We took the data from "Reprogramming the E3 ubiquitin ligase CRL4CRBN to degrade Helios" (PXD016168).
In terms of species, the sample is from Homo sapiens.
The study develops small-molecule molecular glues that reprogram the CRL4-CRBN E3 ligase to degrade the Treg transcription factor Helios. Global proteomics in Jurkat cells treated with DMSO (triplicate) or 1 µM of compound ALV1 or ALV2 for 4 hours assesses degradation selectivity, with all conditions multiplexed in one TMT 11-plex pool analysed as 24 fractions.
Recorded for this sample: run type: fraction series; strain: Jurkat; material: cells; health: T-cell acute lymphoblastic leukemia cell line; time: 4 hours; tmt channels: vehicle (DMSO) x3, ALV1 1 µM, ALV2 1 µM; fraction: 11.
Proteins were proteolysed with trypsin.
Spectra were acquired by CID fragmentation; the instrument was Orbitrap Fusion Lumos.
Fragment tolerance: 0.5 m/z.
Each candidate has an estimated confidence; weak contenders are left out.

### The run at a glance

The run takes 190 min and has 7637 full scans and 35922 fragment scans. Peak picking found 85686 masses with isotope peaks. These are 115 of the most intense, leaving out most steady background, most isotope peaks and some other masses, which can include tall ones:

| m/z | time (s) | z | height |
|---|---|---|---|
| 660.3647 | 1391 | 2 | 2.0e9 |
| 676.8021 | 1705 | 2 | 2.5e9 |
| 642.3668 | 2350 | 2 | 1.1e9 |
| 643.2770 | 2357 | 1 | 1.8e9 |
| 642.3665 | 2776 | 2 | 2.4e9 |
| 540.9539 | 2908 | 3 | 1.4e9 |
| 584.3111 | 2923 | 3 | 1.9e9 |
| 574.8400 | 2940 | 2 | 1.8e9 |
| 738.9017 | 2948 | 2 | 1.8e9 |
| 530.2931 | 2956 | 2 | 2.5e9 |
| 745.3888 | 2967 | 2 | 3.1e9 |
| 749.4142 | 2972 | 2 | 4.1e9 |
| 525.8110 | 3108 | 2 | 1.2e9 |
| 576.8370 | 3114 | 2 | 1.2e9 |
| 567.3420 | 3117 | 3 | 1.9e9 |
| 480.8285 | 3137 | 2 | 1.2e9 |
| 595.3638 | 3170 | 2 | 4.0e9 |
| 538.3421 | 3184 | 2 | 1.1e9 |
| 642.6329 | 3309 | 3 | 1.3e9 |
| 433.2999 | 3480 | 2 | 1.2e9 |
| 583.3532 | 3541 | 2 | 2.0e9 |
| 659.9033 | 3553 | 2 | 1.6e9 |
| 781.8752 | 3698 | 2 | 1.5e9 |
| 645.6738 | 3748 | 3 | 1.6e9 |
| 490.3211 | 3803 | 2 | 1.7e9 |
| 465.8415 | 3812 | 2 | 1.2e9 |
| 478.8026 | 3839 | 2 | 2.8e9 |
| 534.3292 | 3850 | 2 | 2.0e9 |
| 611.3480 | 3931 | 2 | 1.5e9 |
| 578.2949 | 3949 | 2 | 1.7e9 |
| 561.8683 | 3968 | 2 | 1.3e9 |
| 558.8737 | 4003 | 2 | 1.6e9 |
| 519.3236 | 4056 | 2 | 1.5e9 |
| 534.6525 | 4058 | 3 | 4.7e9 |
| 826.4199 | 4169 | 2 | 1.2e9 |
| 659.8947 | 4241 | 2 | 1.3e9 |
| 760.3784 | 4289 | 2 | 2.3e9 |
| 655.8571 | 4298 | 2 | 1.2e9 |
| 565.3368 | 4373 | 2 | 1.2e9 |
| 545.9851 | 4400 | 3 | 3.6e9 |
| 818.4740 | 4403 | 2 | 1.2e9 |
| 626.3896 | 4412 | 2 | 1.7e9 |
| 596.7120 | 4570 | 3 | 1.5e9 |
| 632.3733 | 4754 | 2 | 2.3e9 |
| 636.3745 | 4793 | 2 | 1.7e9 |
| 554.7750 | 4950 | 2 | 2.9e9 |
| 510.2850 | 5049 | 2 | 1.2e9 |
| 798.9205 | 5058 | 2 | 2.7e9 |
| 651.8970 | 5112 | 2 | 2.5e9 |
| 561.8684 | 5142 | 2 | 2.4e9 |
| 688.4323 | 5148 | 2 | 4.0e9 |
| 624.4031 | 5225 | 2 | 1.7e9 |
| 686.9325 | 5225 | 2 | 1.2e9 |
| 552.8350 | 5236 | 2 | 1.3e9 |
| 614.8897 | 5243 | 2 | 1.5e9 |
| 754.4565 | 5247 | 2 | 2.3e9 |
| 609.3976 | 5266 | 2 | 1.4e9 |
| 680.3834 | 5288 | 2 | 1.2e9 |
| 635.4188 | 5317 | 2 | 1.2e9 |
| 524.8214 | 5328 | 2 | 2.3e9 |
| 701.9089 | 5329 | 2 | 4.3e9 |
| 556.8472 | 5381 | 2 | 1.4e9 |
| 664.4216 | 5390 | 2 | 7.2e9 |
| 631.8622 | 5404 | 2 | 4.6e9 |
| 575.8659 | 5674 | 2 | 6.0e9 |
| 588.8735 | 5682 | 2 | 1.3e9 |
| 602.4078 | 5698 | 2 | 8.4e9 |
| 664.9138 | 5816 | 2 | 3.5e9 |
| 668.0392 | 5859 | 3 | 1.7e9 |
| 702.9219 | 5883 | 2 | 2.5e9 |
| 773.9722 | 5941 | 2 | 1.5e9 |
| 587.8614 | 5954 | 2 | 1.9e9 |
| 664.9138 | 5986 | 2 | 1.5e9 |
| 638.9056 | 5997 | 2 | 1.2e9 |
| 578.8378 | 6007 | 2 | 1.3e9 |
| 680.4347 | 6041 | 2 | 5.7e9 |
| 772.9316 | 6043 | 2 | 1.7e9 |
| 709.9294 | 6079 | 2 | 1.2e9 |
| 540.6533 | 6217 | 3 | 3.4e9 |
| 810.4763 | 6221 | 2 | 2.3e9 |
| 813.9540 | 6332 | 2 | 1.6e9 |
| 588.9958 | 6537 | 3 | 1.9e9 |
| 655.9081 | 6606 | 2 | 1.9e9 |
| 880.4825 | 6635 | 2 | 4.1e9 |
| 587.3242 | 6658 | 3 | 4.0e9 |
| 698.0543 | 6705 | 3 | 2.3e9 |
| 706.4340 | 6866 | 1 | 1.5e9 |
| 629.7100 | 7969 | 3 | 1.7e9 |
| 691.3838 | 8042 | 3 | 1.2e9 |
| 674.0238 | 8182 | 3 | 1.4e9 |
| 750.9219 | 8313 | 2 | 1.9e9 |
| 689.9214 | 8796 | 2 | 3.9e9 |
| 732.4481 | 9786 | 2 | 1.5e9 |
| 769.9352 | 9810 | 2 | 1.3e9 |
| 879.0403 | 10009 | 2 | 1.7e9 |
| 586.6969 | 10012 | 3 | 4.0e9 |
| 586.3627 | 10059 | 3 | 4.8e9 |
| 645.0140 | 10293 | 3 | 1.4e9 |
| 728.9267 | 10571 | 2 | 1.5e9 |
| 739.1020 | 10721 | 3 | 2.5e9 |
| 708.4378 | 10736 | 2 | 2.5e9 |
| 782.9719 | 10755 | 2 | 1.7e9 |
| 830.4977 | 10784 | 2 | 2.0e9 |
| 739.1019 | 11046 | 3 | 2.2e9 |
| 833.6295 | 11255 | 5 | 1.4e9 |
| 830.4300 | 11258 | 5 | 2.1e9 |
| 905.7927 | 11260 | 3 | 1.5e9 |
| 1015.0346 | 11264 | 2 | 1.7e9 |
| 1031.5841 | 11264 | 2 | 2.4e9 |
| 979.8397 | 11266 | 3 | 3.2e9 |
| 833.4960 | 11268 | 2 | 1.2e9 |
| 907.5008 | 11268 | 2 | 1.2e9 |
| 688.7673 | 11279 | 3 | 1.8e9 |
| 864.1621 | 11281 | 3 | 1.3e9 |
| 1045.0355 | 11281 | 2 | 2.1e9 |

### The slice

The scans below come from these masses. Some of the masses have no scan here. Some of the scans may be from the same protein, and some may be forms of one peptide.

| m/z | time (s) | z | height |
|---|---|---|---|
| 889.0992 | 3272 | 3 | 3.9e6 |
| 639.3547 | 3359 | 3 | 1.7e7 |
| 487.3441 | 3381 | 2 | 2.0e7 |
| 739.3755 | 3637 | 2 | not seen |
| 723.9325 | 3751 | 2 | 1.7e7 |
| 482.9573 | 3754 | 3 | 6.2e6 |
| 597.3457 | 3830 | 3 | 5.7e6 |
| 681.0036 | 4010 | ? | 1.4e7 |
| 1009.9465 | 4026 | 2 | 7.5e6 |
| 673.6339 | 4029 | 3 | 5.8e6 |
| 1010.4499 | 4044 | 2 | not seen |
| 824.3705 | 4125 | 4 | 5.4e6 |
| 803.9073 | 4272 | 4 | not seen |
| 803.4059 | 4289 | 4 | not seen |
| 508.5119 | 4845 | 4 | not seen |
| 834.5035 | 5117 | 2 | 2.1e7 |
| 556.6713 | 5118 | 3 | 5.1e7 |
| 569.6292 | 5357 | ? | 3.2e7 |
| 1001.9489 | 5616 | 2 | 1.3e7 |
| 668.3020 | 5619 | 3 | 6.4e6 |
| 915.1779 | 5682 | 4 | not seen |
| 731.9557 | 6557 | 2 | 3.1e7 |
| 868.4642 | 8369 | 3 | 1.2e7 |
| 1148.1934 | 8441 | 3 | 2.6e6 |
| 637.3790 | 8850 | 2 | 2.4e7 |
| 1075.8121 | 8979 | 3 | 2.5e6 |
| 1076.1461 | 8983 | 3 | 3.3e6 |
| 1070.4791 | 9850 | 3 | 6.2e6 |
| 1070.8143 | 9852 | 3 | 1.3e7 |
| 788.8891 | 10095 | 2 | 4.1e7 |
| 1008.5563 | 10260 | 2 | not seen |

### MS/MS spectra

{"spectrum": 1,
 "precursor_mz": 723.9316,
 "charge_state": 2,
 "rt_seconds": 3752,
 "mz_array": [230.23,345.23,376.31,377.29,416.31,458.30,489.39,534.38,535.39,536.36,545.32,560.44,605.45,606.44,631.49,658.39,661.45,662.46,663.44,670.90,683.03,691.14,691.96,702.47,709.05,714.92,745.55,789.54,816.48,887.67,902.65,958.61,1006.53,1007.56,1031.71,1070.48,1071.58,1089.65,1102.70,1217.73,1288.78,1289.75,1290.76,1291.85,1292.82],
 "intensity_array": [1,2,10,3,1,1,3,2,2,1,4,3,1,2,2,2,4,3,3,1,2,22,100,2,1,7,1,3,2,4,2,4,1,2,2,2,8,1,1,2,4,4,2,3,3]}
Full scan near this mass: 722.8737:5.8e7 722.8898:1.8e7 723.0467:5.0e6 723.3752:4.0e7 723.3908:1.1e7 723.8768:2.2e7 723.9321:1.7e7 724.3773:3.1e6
Call: [TMT6plex]-GEELSAAAIK[TMT6plex] (0.95)
From: Low density lipoprotein receptor adapter protein 1 (LDLRAP1, Q5SW96)
Peak labels: 376.31: y1 | 377.29: y1 13C | 416.31: b2 | 489.39: y2 | 545.32: b3 | 560.44: y3 | 631.49: y4 | 658.39: b4 | 702.47: y5 | 714.92: parent-H2O 2+ | 789.54: y6 | 816.48: b6 | 887.67: b7 | 902.65: y7 | 958.61: b8 | 1071.58: b9

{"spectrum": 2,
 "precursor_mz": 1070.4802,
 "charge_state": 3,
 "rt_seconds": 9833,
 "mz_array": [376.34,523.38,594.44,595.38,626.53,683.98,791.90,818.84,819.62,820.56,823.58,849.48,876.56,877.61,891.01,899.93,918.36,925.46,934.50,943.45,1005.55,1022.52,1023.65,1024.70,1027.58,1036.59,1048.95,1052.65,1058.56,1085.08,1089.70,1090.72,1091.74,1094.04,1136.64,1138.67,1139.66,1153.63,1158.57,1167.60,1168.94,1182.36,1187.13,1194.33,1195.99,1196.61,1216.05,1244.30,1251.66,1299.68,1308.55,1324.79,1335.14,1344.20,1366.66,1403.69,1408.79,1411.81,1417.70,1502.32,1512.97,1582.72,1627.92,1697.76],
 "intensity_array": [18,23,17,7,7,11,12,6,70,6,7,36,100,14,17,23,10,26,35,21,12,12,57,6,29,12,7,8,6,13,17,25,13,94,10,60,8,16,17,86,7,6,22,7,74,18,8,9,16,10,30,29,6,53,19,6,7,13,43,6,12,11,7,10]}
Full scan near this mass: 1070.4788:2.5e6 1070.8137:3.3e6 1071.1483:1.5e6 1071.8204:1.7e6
Call: [TMT6plex]-LDHC[Carbamidomethyl]YSMDDSEDTSWDFGPQAFK[TMT6plex] (0.99)
From: Bifunctional 3'-5' exonuclease/ATP-dependent helicase WRN (WRN, Q14191)
Peak labels: 376.34: y1 | 523.38: y2 | 594.44: y3 | 626.53: b8 2+ | 683.98: b9 2+ | 791.90: b11 2+ | 819.62: y5 | 820.56: y5 13C | 849.48: b12 2+ | 876.56: y6 | 877.61: y6 13C | 891.01: b13-H2O 2+ | 899.93: b13 2+ | 918.36: b5 or y21 3+ | 934.50: b14-H2O 2+ | 943.45: b14 2+ | 1005.55: b6 | 1023.65: y7 | 1024.70: y7 13C | 1027.58: b15-H2O 2+ | 1036.59: b15 2+ | 1085.08: b16-H2O 2+ | 1094.04: b16 2+ | 1136.64: b7 | 1138.67: y8 | 1139.66: y8 13C | 1158.57: b17-H2O 2+ | 1167.60: b17 2+ | 1187.13: b18-H2O 2+ | 1195.99: b18 2+ | 1251.66: b8 | 1324.79: y9 | 1335.14: b21-H2O 2+ | 1344.20: b21 2+ | 1366.66: b9 | 1408.79: b22-H2O 2+ | 1411.81: y10 | 1417.70: b22 2+ | 1512.97: y11 | 1582.72: b11 | 1627.92: y12 | 1697.76: b12

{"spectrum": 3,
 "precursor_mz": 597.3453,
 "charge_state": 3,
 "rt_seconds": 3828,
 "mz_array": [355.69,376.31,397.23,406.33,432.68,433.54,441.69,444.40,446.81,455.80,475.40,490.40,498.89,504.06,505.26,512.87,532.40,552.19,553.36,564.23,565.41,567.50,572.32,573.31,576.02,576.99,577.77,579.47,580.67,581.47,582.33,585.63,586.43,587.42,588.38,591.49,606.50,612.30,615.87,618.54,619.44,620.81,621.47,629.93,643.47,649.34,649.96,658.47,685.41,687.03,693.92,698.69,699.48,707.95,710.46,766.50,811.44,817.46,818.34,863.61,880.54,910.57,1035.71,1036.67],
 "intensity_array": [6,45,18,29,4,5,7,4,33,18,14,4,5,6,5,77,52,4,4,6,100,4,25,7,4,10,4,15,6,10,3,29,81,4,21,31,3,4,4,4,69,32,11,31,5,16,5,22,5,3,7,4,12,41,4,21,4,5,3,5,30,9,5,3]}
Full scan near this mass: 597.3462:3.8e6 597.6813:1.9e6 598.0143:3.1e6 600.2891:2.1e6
Call: [TMT6plex]-TLHETVNFSGVK[TMT6plex] (0.99)
From: Zinc finger MYM-type protein 2 (ZMYM2, Q9UBW7)
Peak labels: 355.69: b4 2+ | 376.31: y1 | 406.33: b5 2+ | 444.40: b2 | 446.81: b6-H2O 2+ | 455.80: b6 2+ | 475.40: y2 | 490.40: y7 2+ | 512.87: b7 2+ | 532.40: y3 | 553.36: a3 | 581.47: b3 | 582.33: b3 13C | 586.43: b8 2+ | 591.49: parent-H2O 3+ | 619.44: y4 | 629.93: b9 2+ | 649.34: b10-H2O 2+ | 658.47: b10 2+ | 707.95: b11 2+ | 710.46: b4 | 766.50: y5 | 811.44: b5 | 880.54: y6 | 910.57: b6

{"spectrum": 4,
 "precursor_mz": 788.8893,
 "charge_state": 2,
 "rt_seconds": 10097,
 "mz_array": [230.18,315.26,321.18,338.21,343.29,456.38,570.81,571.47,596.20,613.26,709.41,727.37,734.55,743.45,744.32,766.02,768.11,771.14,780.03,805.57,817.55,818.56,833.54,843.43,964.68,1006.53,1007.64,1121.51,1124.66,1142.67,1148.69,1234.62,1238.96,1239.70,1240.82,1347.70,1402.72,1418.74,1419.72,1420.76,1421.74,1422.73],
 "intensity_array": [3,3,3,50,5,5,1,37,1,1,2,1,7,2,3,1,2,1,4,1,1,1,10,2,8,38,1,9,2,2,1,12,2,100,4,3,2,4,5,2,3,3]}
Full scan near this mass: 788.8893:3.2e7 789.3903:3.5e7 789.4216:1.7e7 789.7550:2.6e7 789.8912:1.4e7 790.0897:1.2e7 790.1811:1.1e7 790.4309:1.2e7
Call: [TMT6plex]-LLDYVMC[Carbamidomethyl]DYR (0.99)
From: Trafficking protein particle complex subunit 11 (TRAPPC11, Q7Z392)
Peak labels: 315.26: a1 | 321.18: y2-NH3 | 338.21: y2 | 343.29: b1 | 456.38: b2 | 571.47: b3 | 613.26: y4 | 727.37: y5-NH3 | 734.55: b4 | 744.32: y5 | 780.03: parent-H2O 2+ | 833.54: b5 | 843.43: y6 | 964.68: b6 | 1006.53: y7 | 1007.64: y7 13C | 1121.51: y8 | 1124.66: b7 | 1234.62: y9 | 1239.70: b8 | 1240.82: b8 13C | 1402.72: b9

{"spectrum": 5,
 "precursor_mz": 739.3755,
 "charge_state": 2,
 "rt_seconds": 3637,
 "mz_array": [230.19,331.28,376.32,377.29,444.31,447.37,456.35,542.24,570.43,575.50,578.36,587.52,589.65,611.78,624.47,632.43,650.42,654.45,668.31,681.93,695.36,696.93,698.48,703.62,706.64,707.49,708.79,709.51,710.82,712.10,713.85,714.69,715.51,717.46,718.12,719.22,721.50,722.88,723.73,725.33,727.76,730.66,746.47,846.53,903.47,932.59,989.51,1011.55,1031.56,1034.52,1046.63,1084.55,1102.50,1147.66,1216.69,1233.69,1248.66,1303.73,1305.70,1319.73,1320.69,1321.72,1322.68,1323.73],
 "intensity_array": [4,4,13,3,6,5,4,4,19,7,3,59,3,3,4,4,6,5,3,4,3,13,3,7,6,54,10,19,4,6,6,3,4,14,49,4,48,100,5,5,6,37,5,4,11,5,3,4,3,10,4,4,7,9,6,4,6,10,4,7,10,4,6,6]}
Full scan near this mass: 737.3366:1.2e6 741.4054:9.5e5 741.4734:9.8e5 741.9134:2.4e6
Call: [TMT6plex]-TLMGNWNQER (0.90)
From: Cilia- and flagella-associated protein 68 (CFAP68, Q9H5F2)
Peak labels: 331.28: b1 | 444.31: b2 | 575.50: b3 | 632.43: b4 | 730.66: parent-H2O 2+ | 746.47: b5 | 846.53: y6 | 903.47: y7 | 932.59: b6 | 1034.52: y8 | 1046.63: b7 | 1147.66: y9 | 1303.73: b9

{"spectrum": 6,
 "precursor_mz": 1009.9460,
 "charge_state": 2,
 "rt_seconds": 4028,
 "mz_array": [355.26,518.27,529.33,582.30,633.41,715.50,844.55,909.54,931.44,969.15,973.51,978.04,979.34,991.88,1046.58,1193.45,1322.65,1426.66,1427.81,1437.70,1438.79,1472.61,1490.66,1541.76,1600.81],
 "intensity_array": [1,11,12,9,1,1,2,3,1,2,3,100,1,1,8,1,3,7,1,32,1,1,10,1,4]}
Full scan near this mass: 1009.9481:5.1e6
Call: [TMT6plex]-ALDGEESDFEDYPM[Oxidation]R (0.99)
From: Spindle and kinetochore-associated protein 3 (SKA3, Q8IX90)
Peak labels: 529.33: b3 | 582.30: y4 | 715.50: b5 | 844.55: b6 | 931.44: b7 | 973.51: y7 | 1046.58: b8 | 1322.65: b10 | 1437.70: b11 | 1438.79: b11 13C | 1472.61: y12-H2O | 1490.66: y12 | 1600.81: b12

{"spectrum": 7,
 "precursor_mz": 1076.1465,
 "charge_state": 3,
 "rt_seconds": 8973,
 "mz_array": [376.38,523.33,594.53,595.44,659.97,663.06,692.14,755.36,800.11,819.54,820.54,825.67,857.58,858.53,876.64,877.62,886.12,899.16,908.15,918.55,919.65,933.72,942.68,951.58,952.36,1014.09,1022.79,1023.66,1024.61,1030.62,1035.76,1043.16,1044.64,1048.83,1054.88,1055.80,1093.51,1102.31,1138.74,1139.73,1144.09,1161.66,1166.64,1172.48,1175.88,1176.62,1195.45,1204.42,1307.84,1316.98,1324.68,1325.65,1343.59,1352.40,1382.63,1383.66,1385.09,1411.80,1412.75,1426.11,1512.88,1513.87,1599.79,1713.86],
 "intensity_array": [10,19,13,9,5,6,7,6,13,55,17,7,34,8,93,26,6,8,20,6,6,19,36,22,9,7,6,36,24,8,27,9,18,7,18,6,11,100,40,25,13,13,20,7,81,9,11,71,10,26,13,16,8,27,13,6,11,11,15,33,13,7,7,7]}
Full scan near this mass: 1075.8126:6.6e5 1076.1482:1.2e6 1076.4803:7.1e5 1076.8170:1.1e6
Call: [TMT6plex]-LDHC[Carbamidomethyl]YSM[Oxidation]DDSEDTSWDFGPQAFK[TMT6plex] isolated at M+1 (0.99)
From: Bifunctional 3'-5' exonuclease/ATP-dependent helicase WRN (WRN, Q14191)
Peak labels: 376.38: y1 | 523.33: y2 | 594.53: y3 | 663.06: y9 2+ | 692.14: b9 2+ | 755.36: b4 | 800.11: b11 2+ | 819.54: y5 | 820.54: y5 13C | 857.58: b12 2+ | 876.64: y6 | 877.62: y6 13C | 899.16: b13-H2O 2+ | 908.15: b13 2+ | 918.55: b5 | 942.68: b14-H2O 2+ | 951.58: b14 2+ | 1023.66: y7 | 1024.61: y7 13C | 1035.76: b15-H2O 2+ | 1044.64: b15 2+ | 1102.31: b16 2+ | 1138.74: y8 | 1139.73: y8 13C | 1166.64: b17-H2O 2+ | 1175.88: b17 2+ | 1204.42: b18 2+ | 1316.98: b20 2+ | 1324.68: y9 | 1352.40: b21 2+ | 1382.63: b9 | 1383.66: b9 13C | 1411.80: y10 | 1512.88: y11 | 1513.87: y11 13C | 1713.86: b12

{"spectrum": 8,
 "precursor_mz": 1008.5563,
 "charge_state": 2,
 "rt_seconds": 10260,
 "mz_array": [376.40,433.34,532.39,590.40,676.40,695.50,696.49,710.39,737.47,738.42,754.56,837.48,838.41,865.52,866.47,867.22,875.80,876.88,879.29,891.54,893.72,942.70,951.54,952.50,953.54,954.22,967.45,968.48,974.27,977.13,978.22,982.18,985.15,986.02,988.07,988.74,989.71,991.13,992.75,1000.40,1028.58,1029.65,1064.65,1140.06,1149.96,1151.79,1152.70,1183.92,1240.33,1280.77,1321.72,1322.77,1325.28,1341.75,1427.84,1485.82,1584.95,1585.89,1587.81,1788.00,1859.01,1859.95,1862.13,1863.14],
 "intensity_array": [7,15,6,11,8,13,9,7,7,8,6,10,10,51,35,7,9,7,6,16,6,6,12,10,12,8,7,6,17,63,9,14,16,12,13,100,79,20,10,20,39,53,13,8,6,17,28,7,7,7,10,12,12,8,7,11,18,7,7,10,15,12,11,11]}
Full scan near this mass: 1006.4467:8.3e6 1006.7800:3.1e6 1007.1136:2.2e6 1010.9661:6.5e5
Call: [TMT6plex]-SLC[Carbamidomethyl]FQYPPVYVGK[TMT6plex] (0.99)
From: Bifunctional 3'-5' exonuclease/ATP-dependent helicase WRN (WRN, Q14191)
Peak labels: 376.40: y1 | 433.34: y2 | 532.39: y3 | 590.40: b3 | 695.50: y4 | 737.47: b4 | 837.48: a5 | 865.52: b5 | 866.47: b5 13C | 891.54: y6 | 988.74: y7 | 989.71: y7 13C | 1028.58: b6 | 1151.79: y8 | 1321.72: b9

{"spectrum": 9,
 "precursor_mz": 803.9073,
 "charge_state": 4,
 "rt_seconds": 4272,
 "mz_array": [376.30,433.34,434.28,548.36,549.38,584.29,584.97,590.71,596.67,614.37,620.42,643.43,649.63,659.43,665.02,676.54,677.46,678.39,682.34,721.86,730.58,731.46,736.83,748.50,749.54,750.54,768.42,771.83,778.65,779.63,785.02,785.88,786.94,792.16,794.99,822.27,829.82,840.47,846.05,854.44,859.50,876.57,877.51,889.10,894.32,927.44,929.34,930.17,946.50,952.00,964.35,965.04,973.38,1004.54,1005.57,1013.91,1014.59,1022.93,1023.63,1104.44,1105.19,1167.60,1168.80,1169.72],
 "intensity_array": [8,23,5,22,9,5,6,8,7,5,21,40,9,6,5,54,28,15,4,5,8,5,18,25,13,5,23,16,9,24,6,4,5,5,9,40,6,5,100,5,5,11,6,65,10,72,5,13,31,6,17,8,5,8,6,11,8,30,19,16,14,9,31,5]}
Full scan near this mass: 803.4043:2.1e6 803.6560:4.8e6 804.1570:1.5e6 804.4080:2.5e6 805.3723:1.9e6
Call: [TMT6plex]-QHGHPQWLSAGQTEASVYQQAEDGK[TMT6plex] isolated at M+2 (0.55); alternatively [TMT6plex]-Q[Deamidated]HGHPQWLSAGQTEASVYQQAEDGK[TMT6plex] isolated at M+1 (0.30); alternatively [TMT6plex]-QHGHPQWLSAGQ[Deamidated]TEASVYQQAEDGK[TMT6plex] isolated at M+1 (0.05); alternatively [TMT6plex]-QHGHPQ[Deamidated]WLSAGQTEASVYQQAEDGK[TMT6plex] isolated at M+1 (0.05)
Either deamidation, or the instrument picked a heavier isotope.
From: Autophagy-related protein 9A (ATG9A, Q7Z3C6)
Peak labels (first sequence): 376.30: y1 | 433.34: y2 | 434.28: y2 13C | 548.36: y3 | 549.38: y3 13C | 620.42: b15 3+ | 659.43: y4-H2O | 748.50: y5 | 749.54: y5 13C | 768.42: b5-H2O or y12-H2O 2+ | 859.50: y6-NH3 | 876.57: y6 | 877.51: y6 13C | 894.32: b14 2+ | 1004.54: y7 | 1005.57: y7 13C | 1022.93: b17 2+ | 1104.44: b18 2+ | 1167.60: y8

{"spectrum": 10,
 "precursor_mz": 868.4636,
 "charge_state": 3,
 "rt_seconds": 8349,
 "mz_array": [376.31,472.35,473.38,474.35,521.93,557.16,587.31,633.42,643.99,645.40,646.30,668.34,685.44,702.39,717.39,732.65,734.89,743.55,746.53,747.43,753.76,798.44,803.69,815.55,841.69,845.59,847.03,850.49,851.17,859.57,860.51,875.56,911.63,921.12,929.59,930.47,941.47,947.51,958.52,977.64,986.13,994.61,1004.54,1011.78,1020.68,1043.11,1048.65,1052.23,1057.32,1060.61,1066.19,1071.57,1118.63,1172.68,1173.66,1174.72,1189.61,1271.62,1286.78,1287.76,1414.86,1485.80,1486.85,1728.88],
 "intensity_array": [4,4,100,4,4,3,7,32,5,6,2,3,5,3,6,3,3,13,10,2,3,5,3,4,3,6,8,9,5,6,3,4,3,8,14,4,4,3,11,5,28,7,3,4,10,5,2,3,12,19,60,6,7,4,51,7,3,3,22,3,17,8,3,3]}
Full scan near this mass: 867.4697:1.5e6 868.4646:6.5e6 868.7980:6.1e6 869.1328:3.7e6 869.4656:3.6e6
Call: [TMT6plex]-ANTESQSLILQANEELC[Carbamidomethyl]PK[TMT6plex] (0.99)
From: Bifunctional 3'-5' exonuclease/ATP-dependent helicase WRN (WRN, Q14191)
Peak labels: 376.31: y1 | 473.38: y2 | 474.35: y2 13C | 587.31: b9 2+ | 633.42: y3 | 643.99: b10 2+ | 645.40: b4 | 646.30: b4 13C | 743.55: b12 2+ | 746.53: y4 | 747.43: y4 13C | 860.51: b6 | 875.56: y5 | 929.59: b15 2+ or b7-H2O | 947.51: b7 | 986.13: b16 2+ | 1004.54: y6 | 1057.32: b17-H2O 2+ | 1060.61: b8 | 1066.19: b17 2+ | 1118.63: y7 | 1172.68: y8-NH3 | 1173.66: b9 | 1174.72: b9 13C | 1189.61: y8 | 1286.78: b10 | 1287.76: b10 13C | 1414.86: b11 | 1485.80: b12 | 1486.85: b12 13C | 1728.88: b14

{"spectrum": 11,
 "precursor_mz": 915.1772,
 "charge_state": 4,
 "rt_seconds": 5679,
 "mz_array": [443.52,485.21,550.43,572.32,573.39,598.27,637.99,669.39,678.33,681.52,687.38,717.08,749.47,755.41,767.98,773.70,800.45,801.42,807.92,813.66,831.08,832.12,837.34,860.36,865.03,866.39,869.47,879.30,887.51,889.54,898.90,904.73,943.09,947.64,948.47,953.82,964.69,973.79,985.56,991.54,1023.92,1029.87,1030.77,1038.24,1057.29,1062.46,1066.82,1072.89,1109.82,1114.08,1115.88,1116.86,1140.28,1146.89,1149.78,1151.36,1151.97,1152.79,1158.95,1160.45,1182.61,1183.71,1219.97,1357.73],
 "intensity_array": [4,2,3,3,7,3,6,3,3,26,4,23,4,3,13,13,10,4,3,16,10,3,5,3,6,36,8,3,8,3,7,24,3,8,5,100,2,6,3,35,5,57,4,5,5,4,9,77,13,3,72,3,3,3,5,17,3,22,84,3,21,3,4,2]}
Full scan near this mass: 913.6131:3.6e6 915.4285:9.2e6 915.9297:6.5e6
Call: LAEEEDLFDSAHPEEGDLDLASESTAHAQSSK[TMT6plex] (0.99)
From: Scaffold attachment factor B1 (SAFB, Q15424) (or a close relative)
Peak labels: 550.43: y3 | 572.32: b5 | 678.33: y4 | 681.52: y11 2+ | 687.38: b6 | 717.08: y12 2+ | 749.47: y5 | 767.98: y20 3+ | 773.70: y13 2+ | 800.45: b7 | 801.42: b7 13C | 813.66: y21 3+ | 831.08: y14 2+ | 866.39: y23 3+ | 869.47: y6-NH3 | 887.51: y15 2+ | 904.73: y24 3+ | 943.09: b17 2+ | 947.64: b8 or y25-H2O 3+ | 953.82: y25 3+ | 991.54: y26 3+ | 1029.87: y27 3+ | 1038.24: y18 2+ | 1062.46: b9 | 1072.89: y28 3+ | 1115.88: y29 3+ | 1151.36: y20 2+ | 1152.79: y30-H2O 3+ | 1158.95: y30 3+ | 1182.61: y31 3+ | 1357.73: b12

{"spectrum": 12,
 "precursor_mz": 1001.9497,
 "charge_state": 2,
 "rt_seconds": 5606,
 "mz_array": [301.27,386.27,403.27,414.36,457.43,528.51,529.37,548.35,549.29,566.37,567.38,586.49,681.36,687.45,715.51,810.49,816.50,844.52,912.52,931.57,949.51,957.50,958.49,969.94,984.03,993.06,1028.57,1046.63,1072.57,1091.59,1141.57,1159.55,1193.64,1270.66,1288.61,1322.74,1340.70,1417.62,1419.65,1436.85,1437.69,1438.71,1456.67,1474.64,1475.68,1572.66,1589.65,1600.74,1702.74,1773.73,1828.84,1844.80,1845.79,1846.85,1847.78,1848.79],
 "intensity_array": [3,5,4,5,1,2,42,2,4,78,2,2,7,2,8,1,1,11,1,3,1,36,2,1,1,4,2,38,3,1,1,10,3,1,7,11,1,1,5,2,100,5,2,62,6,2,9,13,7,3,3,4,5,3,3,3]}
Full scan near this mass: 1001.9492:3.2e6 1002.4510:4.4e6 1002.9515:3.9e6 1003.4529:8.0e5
Compared with scan 6, the neutral mass is about 15.99 Da lighter. The peaks in common include scan 6's b3, b5, b6, b7, b8, b10, b11 and b12. Shifted by that mass: that scan's y4 to 566.37, y7 to 957.50, y12 to 1474.64.
Call: [TMT6plex]-ALDGEESDFEDYPMR (0.99)
From: Spindle and kinetochore-associated protein 3 (SKA3, Q8IX90)
Peak labels: 301.27: b1 | 403.27: y3 | 414.36: b2 | 529.37: b3 | 548.35: y4-H2O | 549.29: y4-NH3 | 566.37: y4 | 567.38: y4 13C | 681.36: y5 | 687.45: a5 | 715.51: b5 | 810.49: y6 | 844.52: b6 | 931.57: b7 | 957.50: y7 | 958.49: y7 13C | 993.06: parent-H2O 2+ | 1028.57: b8-H2O | 1046.63: b8 | 1072.57: y8 | 1141.57: y9-H2O | 1159.55: y9 | 1193.64: b9 | 1288.61: y10 | 1322.74: b10 | 1419.65: b11-H2O | 1437.69: b11 | 1438.71: b11 13C | 1456.67: y12-H2O | 1474.64: y12 | 1475.68: y12 13C | 1589.65: y13 | 1600.74: b12 | 1702.74: y14 | 1828.84: b14

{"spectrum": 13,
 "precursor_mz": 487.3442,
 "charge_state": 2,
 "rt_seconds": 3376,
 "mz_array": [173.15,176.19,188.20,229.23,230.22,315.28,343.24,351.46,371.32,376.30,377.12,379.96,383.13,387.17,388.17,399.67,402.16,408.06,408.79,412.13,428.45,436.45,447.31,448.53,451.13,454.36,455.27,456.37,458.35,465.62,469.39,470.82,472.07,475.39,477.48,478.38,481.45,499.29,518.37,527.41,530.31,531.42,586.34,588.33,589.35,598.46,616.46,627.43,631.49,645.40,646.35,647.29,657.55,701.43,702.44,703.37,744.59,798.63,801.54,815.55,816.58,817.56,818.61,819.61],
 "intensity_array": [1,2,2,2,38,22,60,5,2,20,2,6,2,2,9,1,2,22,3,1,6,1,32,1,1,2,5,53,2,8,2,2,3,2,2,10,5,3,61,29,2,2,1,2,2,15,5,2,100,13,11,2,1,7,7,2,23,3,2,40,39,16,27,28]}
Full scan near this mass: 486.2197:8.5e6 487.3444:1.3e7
Call: none found

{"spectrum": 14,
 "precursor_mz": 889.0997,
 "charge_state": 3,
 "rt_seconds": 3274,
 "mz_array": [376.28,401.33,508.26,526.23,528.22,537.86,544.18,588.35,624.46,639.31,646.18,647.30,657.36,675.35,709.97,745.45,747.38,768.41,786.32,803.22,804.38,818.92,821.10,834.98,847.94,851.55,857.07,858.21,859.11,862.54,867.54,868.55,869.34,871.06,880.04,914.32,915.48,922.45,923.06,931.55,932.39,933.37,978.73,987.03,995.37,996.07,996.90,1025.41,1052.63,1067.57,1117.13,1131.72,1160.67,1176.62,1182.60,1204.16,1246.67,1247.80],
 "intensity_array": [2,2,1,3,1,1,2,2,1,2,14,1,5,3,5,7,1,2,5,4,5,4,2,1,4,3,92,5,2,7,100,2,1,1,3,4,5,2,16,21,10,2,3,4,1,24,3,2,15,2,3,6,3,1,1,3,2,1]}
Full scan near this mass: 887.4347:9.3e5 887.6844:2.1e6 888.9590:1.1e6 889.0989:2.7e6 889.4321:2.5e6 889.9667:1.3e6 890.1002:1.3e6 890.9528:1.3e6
Call: EESSELEQPFAQDTSSVGPDRK[TMT6plex] (0.99)
From: Scaffold attachment factor B1 (SAFB, Q15424) (or a close relative)
Peak labels: 401.33: y5 2+ | 544.18: b5-H2O | 588.35: y9 2+ | 646.18: y10 2+ | 657.36: b6-H2O | 675.35: b6 | 709.97: y11 2+ | 786.32: b7-H2O | 803.22: y20 3+ | 804.38: b7 | 818.92: y13 2+ | 867.54: y14 2+ | 914.32: b8-H2O | 931.55: y15 2+ | 987.03: y16-H2O 2+ | 996.07: y16 2+ | 1052.63: y17 2+ | 1067.57: b20 2+ | 1117.13: y18 2+ | 1160.67: y19 2+ | 1204.16: y20 2+

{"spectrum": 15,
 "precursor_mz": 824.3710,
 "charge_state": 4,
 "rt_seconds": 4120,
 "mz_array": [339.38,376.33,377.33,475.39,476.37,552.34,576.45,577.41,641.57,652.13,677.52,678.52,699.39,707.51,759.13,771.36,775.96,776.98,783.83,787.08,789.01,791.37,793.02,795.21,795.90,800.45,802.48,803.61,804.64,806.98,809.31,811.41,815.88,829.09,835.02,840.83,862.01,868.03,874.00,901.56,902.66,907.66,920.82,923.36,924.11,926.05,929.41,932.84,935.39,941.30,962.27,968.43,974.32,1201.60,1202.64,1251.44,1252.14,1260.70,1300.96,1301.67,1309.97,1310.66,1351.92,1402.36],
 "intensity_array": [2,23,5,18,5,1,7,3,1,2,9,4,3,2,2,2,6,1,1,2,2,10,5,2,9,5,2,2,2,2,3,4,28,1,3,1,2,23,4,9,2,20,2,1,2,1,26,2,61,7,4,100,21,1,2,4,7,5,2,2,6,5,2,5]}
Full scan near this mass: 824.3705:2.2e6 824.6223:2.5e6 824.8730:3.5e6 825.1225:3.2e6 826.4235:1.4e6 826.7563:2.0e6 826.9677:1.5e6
Call: [TMT6plex]-VNFS[Phospho]EEGETEEDDQDSSHSSVTTVK[TMT6plex] (0.20); alternatively [TMT6plex]-VNFSEEGETEEDDQDSSHSS[Phospho]VTTVK[TMT6plex] (0.20); alternatively [TMT6plex]-VNFSEEGETEEDDQDSSHS[Phospho]SVTTVK[TMT6plex] (0.20); alternatively [TMT6plex]-VNFSEEGETEEDDQDS[Phospho]SHSSVTTVK[TMT6plex] (0.15); alternatively something unlisted (0.25)
Positional isomers that this scan does not fully resolve.
From: Torsin-1A-interacting protein 1 (TOR1AIP1, Q5JTV8), if the peptide is right
Peak labels (first sequence): 376.33: y1 | 377.33: y1 13C | 475.39: y2 | 476.37: y2 13C | 576.45: y3 | 577.41: y3 13C | 677.52: y4 | 678.52: y4 13C | 868.03: y14 2+ | 968.43: b15-H3PO4 2+

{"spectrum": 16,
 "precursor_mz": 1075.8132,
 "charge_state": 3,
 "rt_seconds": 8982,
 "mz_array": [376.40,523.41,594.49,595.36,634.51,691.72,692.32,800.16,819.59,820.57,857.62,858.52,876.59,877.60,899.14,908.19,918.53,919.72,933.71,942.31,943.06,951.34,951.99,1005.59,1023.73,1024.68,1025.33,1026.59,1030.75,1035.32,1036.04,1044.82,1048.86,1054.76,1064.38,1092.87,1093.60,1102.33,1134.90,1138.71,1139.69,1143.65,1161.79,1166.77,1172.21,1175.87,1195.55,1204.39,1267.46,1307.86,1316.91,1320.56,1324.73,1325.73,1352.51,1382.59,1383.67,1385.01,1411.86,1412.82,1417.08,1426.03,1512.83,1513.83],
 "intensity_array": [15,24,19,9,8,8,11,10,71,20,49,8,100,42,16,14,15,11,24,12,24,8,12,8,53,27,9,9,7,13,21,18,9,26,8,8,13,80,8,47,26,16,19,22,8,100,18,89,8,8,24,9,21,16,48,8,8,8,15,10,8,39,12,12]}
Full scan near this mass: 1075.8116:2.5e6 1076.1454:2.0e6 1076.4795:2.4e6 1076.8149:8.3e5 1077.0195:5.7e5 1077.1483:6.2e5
Against scan 2, this peptide measures about 16.00 Da heavier. Recurring here: that scan's y3, y5, y6, y7, y8, y9, y10 and y11. Moved by the same mass, divided by the ion's charge: scan 2's b8 to 1267.46, b8 2+ to 634.51, b9 to 1382.59, b9 2+ to 691.72, b11 2+ to 800.16.
Call: [TMT6plex]-LDHC[Carbamidomethyl]YSM[Oxidation]DDSEDTSWDFGPQAFK[TMT6plex] (0.99)
From: Bifunctional 3'-5' exonuclease/ATP-dependent helicase WRN (WRN, Q14191)
Peak labels: 376.40: y1 | 523.41: y2 | 594.49: y3 | 634.51: b8 2+ | 691.72: b9 2+ | 800.16: b11 2+ | 819.59: y5 | 820.57: y5 13C | 857.62: b12 2+ | 876.59: y6 | 877.60: y6 13C | 899.14: b13-H2O 2+ | 908.19: b13 2+ | 918.53: b5 | 919.72: b5 13C | 951.34: b14 2+ | 1005.59: b6 | 1023.73: y7 | 1024.68: y7 13C | 1044.82: b15 2+ | 1102.33: b16 2+ | 1138.71: y8 | 1139.69: y8 13C | 1166.77: b17-H2O 2+ | 1175.87: b17 2+ | 1204.39: b18 2+ | 1267.46: b8 | 1316.91: b20 2+ | 1324.73: y9 | 1325.73: y9 13C | 1352.51: b21 2+ | 1382.59: b9 | 1383.67: b9 13C | 1385.01: y21 2+ | 1411.86: y10 | 1412.82: y10 13C | 1426.03: b22 2+ | 1512.83: y11 | 1513.83: y11 13C

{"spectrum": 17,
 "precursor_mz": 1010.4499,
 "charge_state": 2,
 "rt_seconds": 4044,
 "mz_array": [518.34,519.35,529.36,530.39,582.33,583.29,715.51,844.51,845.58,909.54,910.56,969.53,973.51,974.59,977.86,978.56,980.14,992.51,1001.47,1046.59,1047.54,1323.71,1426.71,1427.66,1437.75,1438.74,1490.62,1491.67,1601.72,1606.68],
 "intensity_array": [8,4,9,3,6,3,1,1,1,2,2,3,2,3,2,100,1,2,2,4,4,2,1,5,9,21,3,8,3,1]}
Call: [TMT6plex]-ALDGEESDFEDYPM[Oxidation]R isolated at M+1 (0.80); alternatively something unlisted (0.20)
From: Spindle and kinetochore-associated protein 3 (SKA3, Q8IX90), if the peptide is right
Peak labels: 529.36: b3 | 530.39: b3 13C | 582.33: y4 | 583.29: y4 13C | 715.51: b5 | 844.51: b6 | 973.51: y7 | 1046.59: b8 | 1437.75: b11 | 1490.62: y12

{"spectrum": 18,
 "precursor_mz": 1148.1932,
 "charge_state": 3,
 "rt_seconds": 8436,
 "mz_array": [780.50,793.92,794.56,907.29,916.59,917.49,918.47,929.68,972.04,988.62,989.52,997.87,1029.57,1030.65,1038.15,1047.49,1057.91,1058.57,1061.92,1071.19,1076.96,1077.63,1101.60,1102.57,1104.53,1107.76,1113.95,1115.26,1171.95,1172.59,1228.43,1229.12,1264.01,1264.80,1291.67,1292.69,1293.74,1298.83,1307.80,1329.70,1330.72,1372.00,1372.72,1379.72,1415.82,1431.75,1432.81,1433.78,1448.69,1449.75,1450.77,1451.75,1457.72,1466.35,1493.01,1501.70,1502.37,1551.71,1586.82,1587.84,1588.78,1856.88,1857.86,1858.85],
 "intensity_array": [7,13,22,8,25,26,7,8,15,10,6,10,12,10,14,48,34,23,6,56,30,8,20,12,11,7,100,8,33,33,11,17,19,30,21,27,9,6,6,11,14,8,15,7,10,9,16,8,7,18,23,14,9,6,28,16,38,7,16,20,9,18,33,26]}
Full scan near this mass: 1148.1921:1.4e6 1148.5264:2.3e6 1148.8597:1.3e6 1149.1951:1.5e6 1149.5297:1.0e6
Call: [TMT6plex]-LAEEEDLFDSAHPEEGDLDLASESTAHAQS (0.90)
From: Scaffold attachment factor B1 (SAFB, Q15424) (or a close relative)
Peak labels: 793.92: b12 2+ | 907.29: b14 2+ | 916.59: b6 | 917.49: y9 | 918.47: y9 13C | 988.62: y10 or y19-H2O 2+ | 997.87: y19 2+ | 1029.57: b7 | 1030.65: b7 13C | 1057.91: b17 2+ | 1076.96: y21 2+ | 1101.60: y11 | 1102.57: y11 13C | 1113.95: b18 2+ | 1171.95: b19 2+ | 1228.43: b20 2+ | 1264.01: y24 2+ or b21 2+ | 1291.67: b9 | 1329.70: y13 | 1372.00: b23 2+ | 1431.75: b11-H2O | 1449.75: b11 | 1450.77: y27 2+ | 1501.70: y15 | 1586.82: b12 | 1856.88: y18

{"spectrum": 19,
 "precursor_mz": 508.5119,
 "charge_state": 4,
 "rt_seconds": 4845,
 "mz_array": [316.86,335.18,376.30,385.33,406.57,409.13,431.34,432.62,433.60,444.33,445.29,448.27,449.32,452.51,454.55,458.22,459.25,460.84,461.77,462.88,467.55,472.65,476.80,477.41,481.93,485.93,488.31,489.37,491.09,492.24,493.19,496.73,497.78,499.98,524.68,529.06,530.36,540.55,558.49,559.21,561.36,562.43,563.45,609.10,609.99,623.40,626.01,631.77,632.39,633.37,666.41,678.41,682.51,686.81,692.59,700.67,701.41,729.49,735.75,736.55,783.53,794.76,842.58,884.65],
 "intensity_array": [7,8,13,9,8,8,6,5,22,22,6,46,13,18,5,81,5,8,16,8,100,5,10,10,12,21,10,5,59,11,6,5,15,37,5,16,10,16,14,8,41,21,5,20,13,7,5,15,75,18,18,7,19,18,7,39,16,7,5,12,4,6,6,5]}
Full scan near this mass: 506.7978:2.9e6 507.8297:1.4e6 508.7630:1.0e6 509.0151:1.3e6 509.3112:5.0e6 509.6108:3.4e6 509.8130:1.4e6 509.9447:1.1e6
Call: [TMT6plex]-ITPC[Carbamidomethyl]NHYFHALC[Carbamidomethyl]LR (0.99)
From: E3 ubiquitin-protein ligase RNF139 (RNF139, Q8WU17)
Peak labels: 385.33: y6 2+ | 444.33: b2 | 445.29: b2 13C | 448.27: y3 | 449.32: y3 13C | 467.55: b9 3+ | 476.80: b6 2+ | 491.09: b10 3+ | 540.55: y8 2+ | 558.49: b7 2+ | 561.36: y4 | 609.10: y9 2+ | 631.77: b8 2+ | 632.39: y5 | 633.37: y5 13C | 700.67: b9 2+ | 701.41: b4

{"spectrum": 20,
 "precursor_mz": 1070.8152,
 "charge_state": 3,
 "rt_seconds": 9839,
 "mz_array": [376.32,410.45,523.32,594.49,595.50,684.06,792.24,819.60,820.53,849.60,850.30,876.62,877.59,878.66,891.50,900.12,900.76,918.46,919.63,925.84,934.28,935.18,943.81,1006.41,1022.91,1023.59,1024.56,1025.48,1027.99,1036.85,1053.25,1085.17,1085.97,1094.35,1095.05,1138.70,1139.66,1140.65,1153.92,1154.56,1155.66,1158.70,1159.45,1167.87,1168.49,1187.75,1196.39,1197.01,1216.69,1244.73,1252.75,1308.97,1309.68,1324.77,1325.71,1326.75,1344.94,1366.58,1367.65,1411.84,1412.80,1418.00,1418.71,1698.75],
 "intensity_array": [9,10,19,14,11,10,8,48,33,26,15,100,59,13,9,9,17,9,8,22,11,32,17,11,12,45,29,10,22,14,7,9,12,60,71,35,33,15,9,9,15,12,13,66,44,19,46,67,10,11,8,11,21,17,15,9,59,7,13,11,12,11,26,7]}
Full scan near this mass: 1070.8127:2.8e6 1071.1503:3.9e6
Call: [TMT6plex]-LDHC[Carbamidomethyl]YSMDDSEDTSWDFGPQAFK[TMT6plex] isolated at M+1 (0.99)
From: Bifunctional 3'-5' exonuclease/ATP-dependent helicase WRN (WRN, Q14191)
Peak labels: 376.32: y1 | 410.45: y5 2+ | 523.32: y2 | 594.49: y3 | 684.06: b9 2+ | 792.24: b11 2+ | 819.60: y5 | 820.53: y5 13C | 849.60: b12 2+ | 876.62: y6 | 877.59: y6 13C | 900.12: b13 2+ | 918.46: b5 | 943.81: b14 2+ | 1023.59: y7 | 1024.56: y7 13C | 1085.17: b16-H2O 2+ | 1094.35: b16 2+ | 1138.70: y8 | 1158.70: b17-H2O 2+ | 1167.87: b17 2+ | 1196.39: b18 2+ | 1244.73: b19 2+ | 1308.97: b20 2+ | 1324.77: y9 | 1325.71: y9 13C | 1366.58: b9 | 1367.65: y21-H2O 2+ | 1411.84: y10 | 1412.80: y10 13C | 1418.00: b22 2+

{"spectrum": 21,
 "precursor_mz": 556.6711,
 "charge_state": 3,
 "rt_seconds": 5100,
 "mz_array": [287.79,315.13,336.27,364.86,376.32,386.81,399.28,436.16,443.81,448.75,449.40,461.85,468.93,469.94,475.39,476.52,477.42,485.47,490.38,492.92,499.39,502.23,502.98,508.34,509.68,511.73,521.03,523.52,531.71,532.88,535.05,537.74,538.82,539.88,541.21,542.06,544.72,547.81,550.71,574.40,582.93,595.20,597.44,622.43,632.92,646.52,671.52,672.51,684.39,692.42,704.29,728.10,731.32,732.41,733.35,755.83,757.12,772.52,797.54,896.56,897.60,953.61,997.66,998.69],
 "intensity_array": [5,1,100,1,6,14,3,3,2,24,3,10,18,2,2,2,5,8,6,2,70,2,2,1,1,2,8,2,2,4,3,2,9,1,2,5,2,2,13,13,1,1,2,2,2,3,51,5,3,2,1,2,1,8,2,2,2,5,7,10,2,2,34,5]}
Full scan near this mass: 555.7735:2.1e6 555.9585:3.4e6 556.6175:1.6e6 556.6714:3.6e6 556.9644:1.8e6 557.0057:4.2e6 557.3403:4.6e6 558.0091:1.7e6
Call: [TMT6plex]-EEPVIVTPPTK[TMT6plex] (0.99)
From: Spindle and kinetochore-associated protein 3 (SKA3, Q8IX90)
Peak labels: 287.79: y3 2+ | 336.27: y4 2+ | 376.32: y1 | 386.81: y5 2+ | 399.28: b5 2+ | 448.75: b6 2+ | 477.42: y2 | 490.38: b7-H2O 2+ | 499.39: b7 2+ | 538.82: b8-H2O 2+ | 547.81: b8 2+ | 550.71: parent-H2O 3+ | 574.40: y3 | 671.52: y4 | 672.51: y4 13C | 684.39: b4 | 772.52: y5 | 797.54: b5 | 896.56: b6 | 897.60: b6 13C | 997.66: b7 | 998.69: b7 13C

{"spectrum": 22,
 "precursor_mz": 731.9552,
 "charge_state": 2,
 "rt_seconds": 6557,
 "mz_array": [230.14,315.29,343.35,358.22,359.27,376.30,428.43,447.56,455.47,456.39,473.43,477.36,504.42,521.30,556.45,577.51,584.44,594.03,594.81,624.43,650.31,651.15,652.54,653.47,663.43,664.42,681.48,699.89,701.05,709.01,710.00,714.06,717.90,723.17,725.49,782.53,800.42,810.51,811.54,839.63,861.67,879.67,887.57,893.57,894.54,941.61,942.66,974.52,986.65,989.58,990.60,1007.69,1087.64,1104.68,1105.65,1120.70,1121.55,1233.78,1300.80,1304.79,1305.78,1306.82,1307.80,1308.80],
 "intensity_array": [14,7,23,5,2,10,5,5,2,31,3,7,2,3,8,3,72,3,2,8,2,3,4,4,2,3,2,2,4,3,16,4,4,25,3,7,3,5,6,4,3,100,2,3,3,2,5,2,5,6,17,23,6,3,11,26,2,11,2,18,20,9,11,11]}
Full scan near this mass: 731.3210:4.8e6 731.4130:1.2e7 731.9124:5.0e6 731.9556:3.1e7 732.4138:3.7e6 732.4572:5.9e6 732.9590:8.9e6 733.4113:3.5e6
Call: [TMT6plex]-LIQPGTFTK[TMT6plex] (0.99)
From: Shugoshin 1 (SGO1, Q5FBB7)
Peak labels: 315.29: a1 | 343.35: b1 | 358.22: y1-H2O | 376.30: y1 | 428.43: a2 | 456.39: b2 | 477.36: y2 | 504.42: y7 2+ | 556.45: a3 | 584.44: b3 | 624.43: y3 | 663.43: b4-H2O | 664.42: b4-NH3 | 681.48: b4 | 723.17: parent-H2O 2+ | 725.49: y4 | 782.53: y5 | 811.54: a6 | 839.63: b6 | 879.67: y6 | 986.65: b7 | 989.58: y7-H2O | 990.60: y7-NH3 | 1007.69: y7 | 1087.64: b8 | 1120.70: y8 | 1121.55: y8 13C

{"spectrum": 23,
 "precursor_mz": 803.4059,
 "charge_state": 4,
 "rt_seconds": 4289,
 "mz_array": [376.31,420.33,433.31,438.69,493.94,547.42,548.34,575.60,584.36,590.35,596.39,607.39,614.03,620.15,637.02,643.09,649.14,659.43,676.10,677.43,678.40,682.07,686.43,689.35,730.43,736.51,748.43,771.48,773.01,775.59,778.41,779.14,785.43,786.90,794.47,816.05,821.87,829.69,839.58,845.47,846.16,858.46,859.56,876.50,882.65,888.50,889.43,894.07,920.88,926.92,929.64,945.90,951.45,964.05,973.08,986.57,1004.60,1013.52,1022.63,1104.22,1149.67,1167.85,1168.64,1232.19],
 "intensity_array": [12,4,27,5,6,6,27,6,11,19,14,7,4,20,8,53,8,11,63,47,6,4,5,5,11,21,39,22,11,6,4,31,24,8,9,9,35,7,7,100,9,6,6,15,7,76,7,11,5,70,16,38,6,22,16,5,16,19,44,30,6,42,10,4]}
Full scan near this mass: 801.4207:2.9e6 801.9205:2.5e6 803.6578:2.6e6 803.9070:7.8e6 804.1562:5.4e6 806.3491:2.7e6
Call: [TMT6plex]-QHGHPQWLSAGQTEASVYQQAEDGK[TMT6plex] (0.98)
From: Autophagy-related protein 9A (ATG9A, Q7Z3C6)
Peak labels: 376.31: y1 | 433.31: y2 | 438.69: y6 2+ | 548.34: y3 | 584.36: y8 2+ | 596.39: b14 3+ | 607.39: b8 2+ | 620.15: b15 3+ | 659.43: y4-H2O | 677.43: y4 | 678.40: y4 13C | 686.43: b10 2+ | 689.35: b4 | 730.43: y5-H2O | 736.51: b18 3+ | 748.43: y5 | 779.14: b12 2+ | 821.87: b20 3+ | 829.69: b13 2+ | 845.47: b21 3+ | 858.46: y6-H2O | 859.56: y6-NH3 | 876.50: y6 | 888.50: b22 3+ | 894.07: b14 2+ | 926.92: b23 3+ | 929.64: b15 2+ | 964.05: b16-H2O 2+ | 973.08: b16 2+ | 986.57: y7-H2O | 1004.60: y7 | 1013.52: b17-H2O 2+ | 1022.63: b17 2+ | 1104.22: b18 2+ | 1167.85: b19 2+ or y8 | 1232.19: b20 2+

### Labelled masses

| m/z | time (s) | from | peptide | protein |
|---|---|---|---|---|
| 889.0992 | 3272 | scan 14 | EESSELEQPFAQDTSSVGPDRK[TMT6plex] | SAFB (or a close relative) |
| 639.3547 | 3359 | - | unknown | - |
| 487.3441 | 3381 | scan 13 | unknown | - |
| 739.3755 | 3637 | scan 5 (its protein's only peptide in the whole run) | [TMT6plex]-TLMGNWNQER | CFAP68 (rests on one peptide) |
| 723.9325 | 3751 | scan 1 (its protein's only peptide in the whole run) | [TMT6plex]-GEELSAAAIK[TMT6plex] | LDLRAP1 (rests on one peptide) |
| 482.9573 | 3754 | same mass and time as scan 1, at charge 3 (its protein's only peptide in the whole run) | [TMT6plex]-GEELSAAAIK[TMT6plex] | LDLRAP1 (rests on one peptide) |
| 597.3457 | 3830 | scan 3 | [TMT6plex]-TLHETVNFSGVK[TMT6plex] | ZMYM2 |
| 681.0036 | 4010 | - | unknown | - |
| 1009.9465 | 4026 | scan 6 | [TMT6plex]-ALDGEESDFEDYPM[Oxidation]R | SKA3 |
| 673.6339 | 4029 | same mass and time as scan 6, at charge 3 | [TMT6plex]-ALDGEESDFEDYPM[Oxidation]R | SKA3 |
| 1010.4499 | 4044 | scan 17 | [TMT6plex]-ALDGEESDFEDYPM[Oxidation]R isolated at M+1 (uncertain) | SKA3, if the peptide is right |
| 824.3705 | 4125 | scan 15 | [TMT6plex]-VNFS[Phospho]EEGETEEDDQDSSHSSVTTVK[TMT6plex] (only a guess) | TOR1AIP1, if the peptide is right |
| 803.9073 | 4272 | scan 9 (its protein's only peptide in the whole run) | [TMT6plex]-QHGHPQWLSAGQTEASVYQQAEDGK[TMT6plex] isolated at M+2 (uncertain) | ATG9A (rests on one peptide) |
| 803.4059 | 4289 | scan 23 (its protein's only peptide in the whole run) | [TMT6plex]-QHGHPQWLSAGQTEASVYQQAEDGK[TMT6plex] | ATG9A (rests on one peptide) |
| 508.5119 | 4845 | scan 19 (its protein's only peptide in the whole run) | [TMT6plex]-ITPC[Carbamidomethyl]NHYFHALC[Carbamidomethyl]LR | RNF139 (rests on one peptide) |
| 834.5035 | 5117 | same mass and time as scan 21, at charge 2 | [TMT6plex]-EEPVIVTPPTK[TMT6plex] | SKA3 |
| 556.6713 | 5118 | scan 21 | [TMT6plex]-EEPVIVTPPTK[TMT6plex] | SKA3 |
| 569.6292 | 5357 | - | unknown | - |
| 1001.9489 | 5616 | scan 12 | [TMT6plex]-ALDGEESDFEDYPMR | SKA3 |
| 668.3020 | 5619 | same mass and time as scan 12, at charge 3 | [TMT6plex]-ALDGEESDFEDYPMR | SKA3 |
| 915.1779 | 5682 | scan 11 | LAEEEDLFDSAHPEEGDLDLASESTAHAQSSK[TMT6plex] | SAFB (or a close relative) |
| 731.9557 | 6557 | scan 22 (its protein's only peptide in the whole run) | [TMT6plex]-LIQPGTFTK[TMT6plex] | SGO1 (rests on one peptide) |
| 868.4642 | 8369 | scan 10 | [TMT6plex]-ANTESQSLILQANEELC[Carbamidomethyl]PK[TMT6plex] | WRN |
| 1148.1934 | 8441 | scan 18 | [TMT6plex]-LAEEEDLFDSAHPEEGDLDLASESTAHAQS | SAFB (or a close relative) |
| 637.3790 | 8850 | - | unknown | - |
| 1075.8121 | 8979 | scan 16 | [TMT6plex]-LDHC[Carbamidomethyl]YSM[Oxidation]DDSEDTSWDFGPQAFK[TMT6plex] | WRN |
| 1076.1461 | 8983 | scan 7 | [TMT6plex]-LDHC[Carbamidomethyl]YSM[Oxidation]DDSEDTSWDFGPQAFK[TMT6plex] isolated at M+1 | WRN |
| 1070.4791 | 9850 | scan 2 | [TMT6plex]-LDHC[Carbamidomethyl]YSMDDSEDTSWDFGPQAFK[TMT6plex] | WRN |
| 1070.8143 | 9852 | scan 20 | [TMT6plex]-LDHC[Carbamidomethyl]YSMDDSEDTSWDFGPQAFK[TMT6plex] isolated at M+1 | WRN |
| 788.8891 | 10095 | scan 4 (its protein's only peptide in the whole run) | [TMT6plex]-LLDYVMC[Carbamidomethyl]DYR | TRAPPC11 (rests on one peptide) |
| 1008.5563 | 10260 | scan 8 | [TMT6plex]-SLC[Carbamidomethyl]FQYPPVYVGK[TMT6plex] | WRN |

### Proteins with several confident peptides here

- Scans 2, 7, 8, 10, 16 and 20: 3 peptides of Bifunctional 3'-5' exonuclease/ATP-dependent helicase WRN (WRN, Q14191). These scans cover residues 578-590, 943-965 and 1054-1072 of its 1432 residues.
- Scans 6, 12 and 21: 2 peptides of Spindle and kinetochore-associated protein 3 (SKA3, Q8IX90). These scans cover residues 28-42 and 184-194 of its 412 residues. Scan 17 may belong here too.
- Scans 11, 14 and 18: 3 peptides of Scaffold attachment factor B1 (SAFB, Q15424). These scans cover residues 232-285 of its 915 residues. Each could also come from a close relative.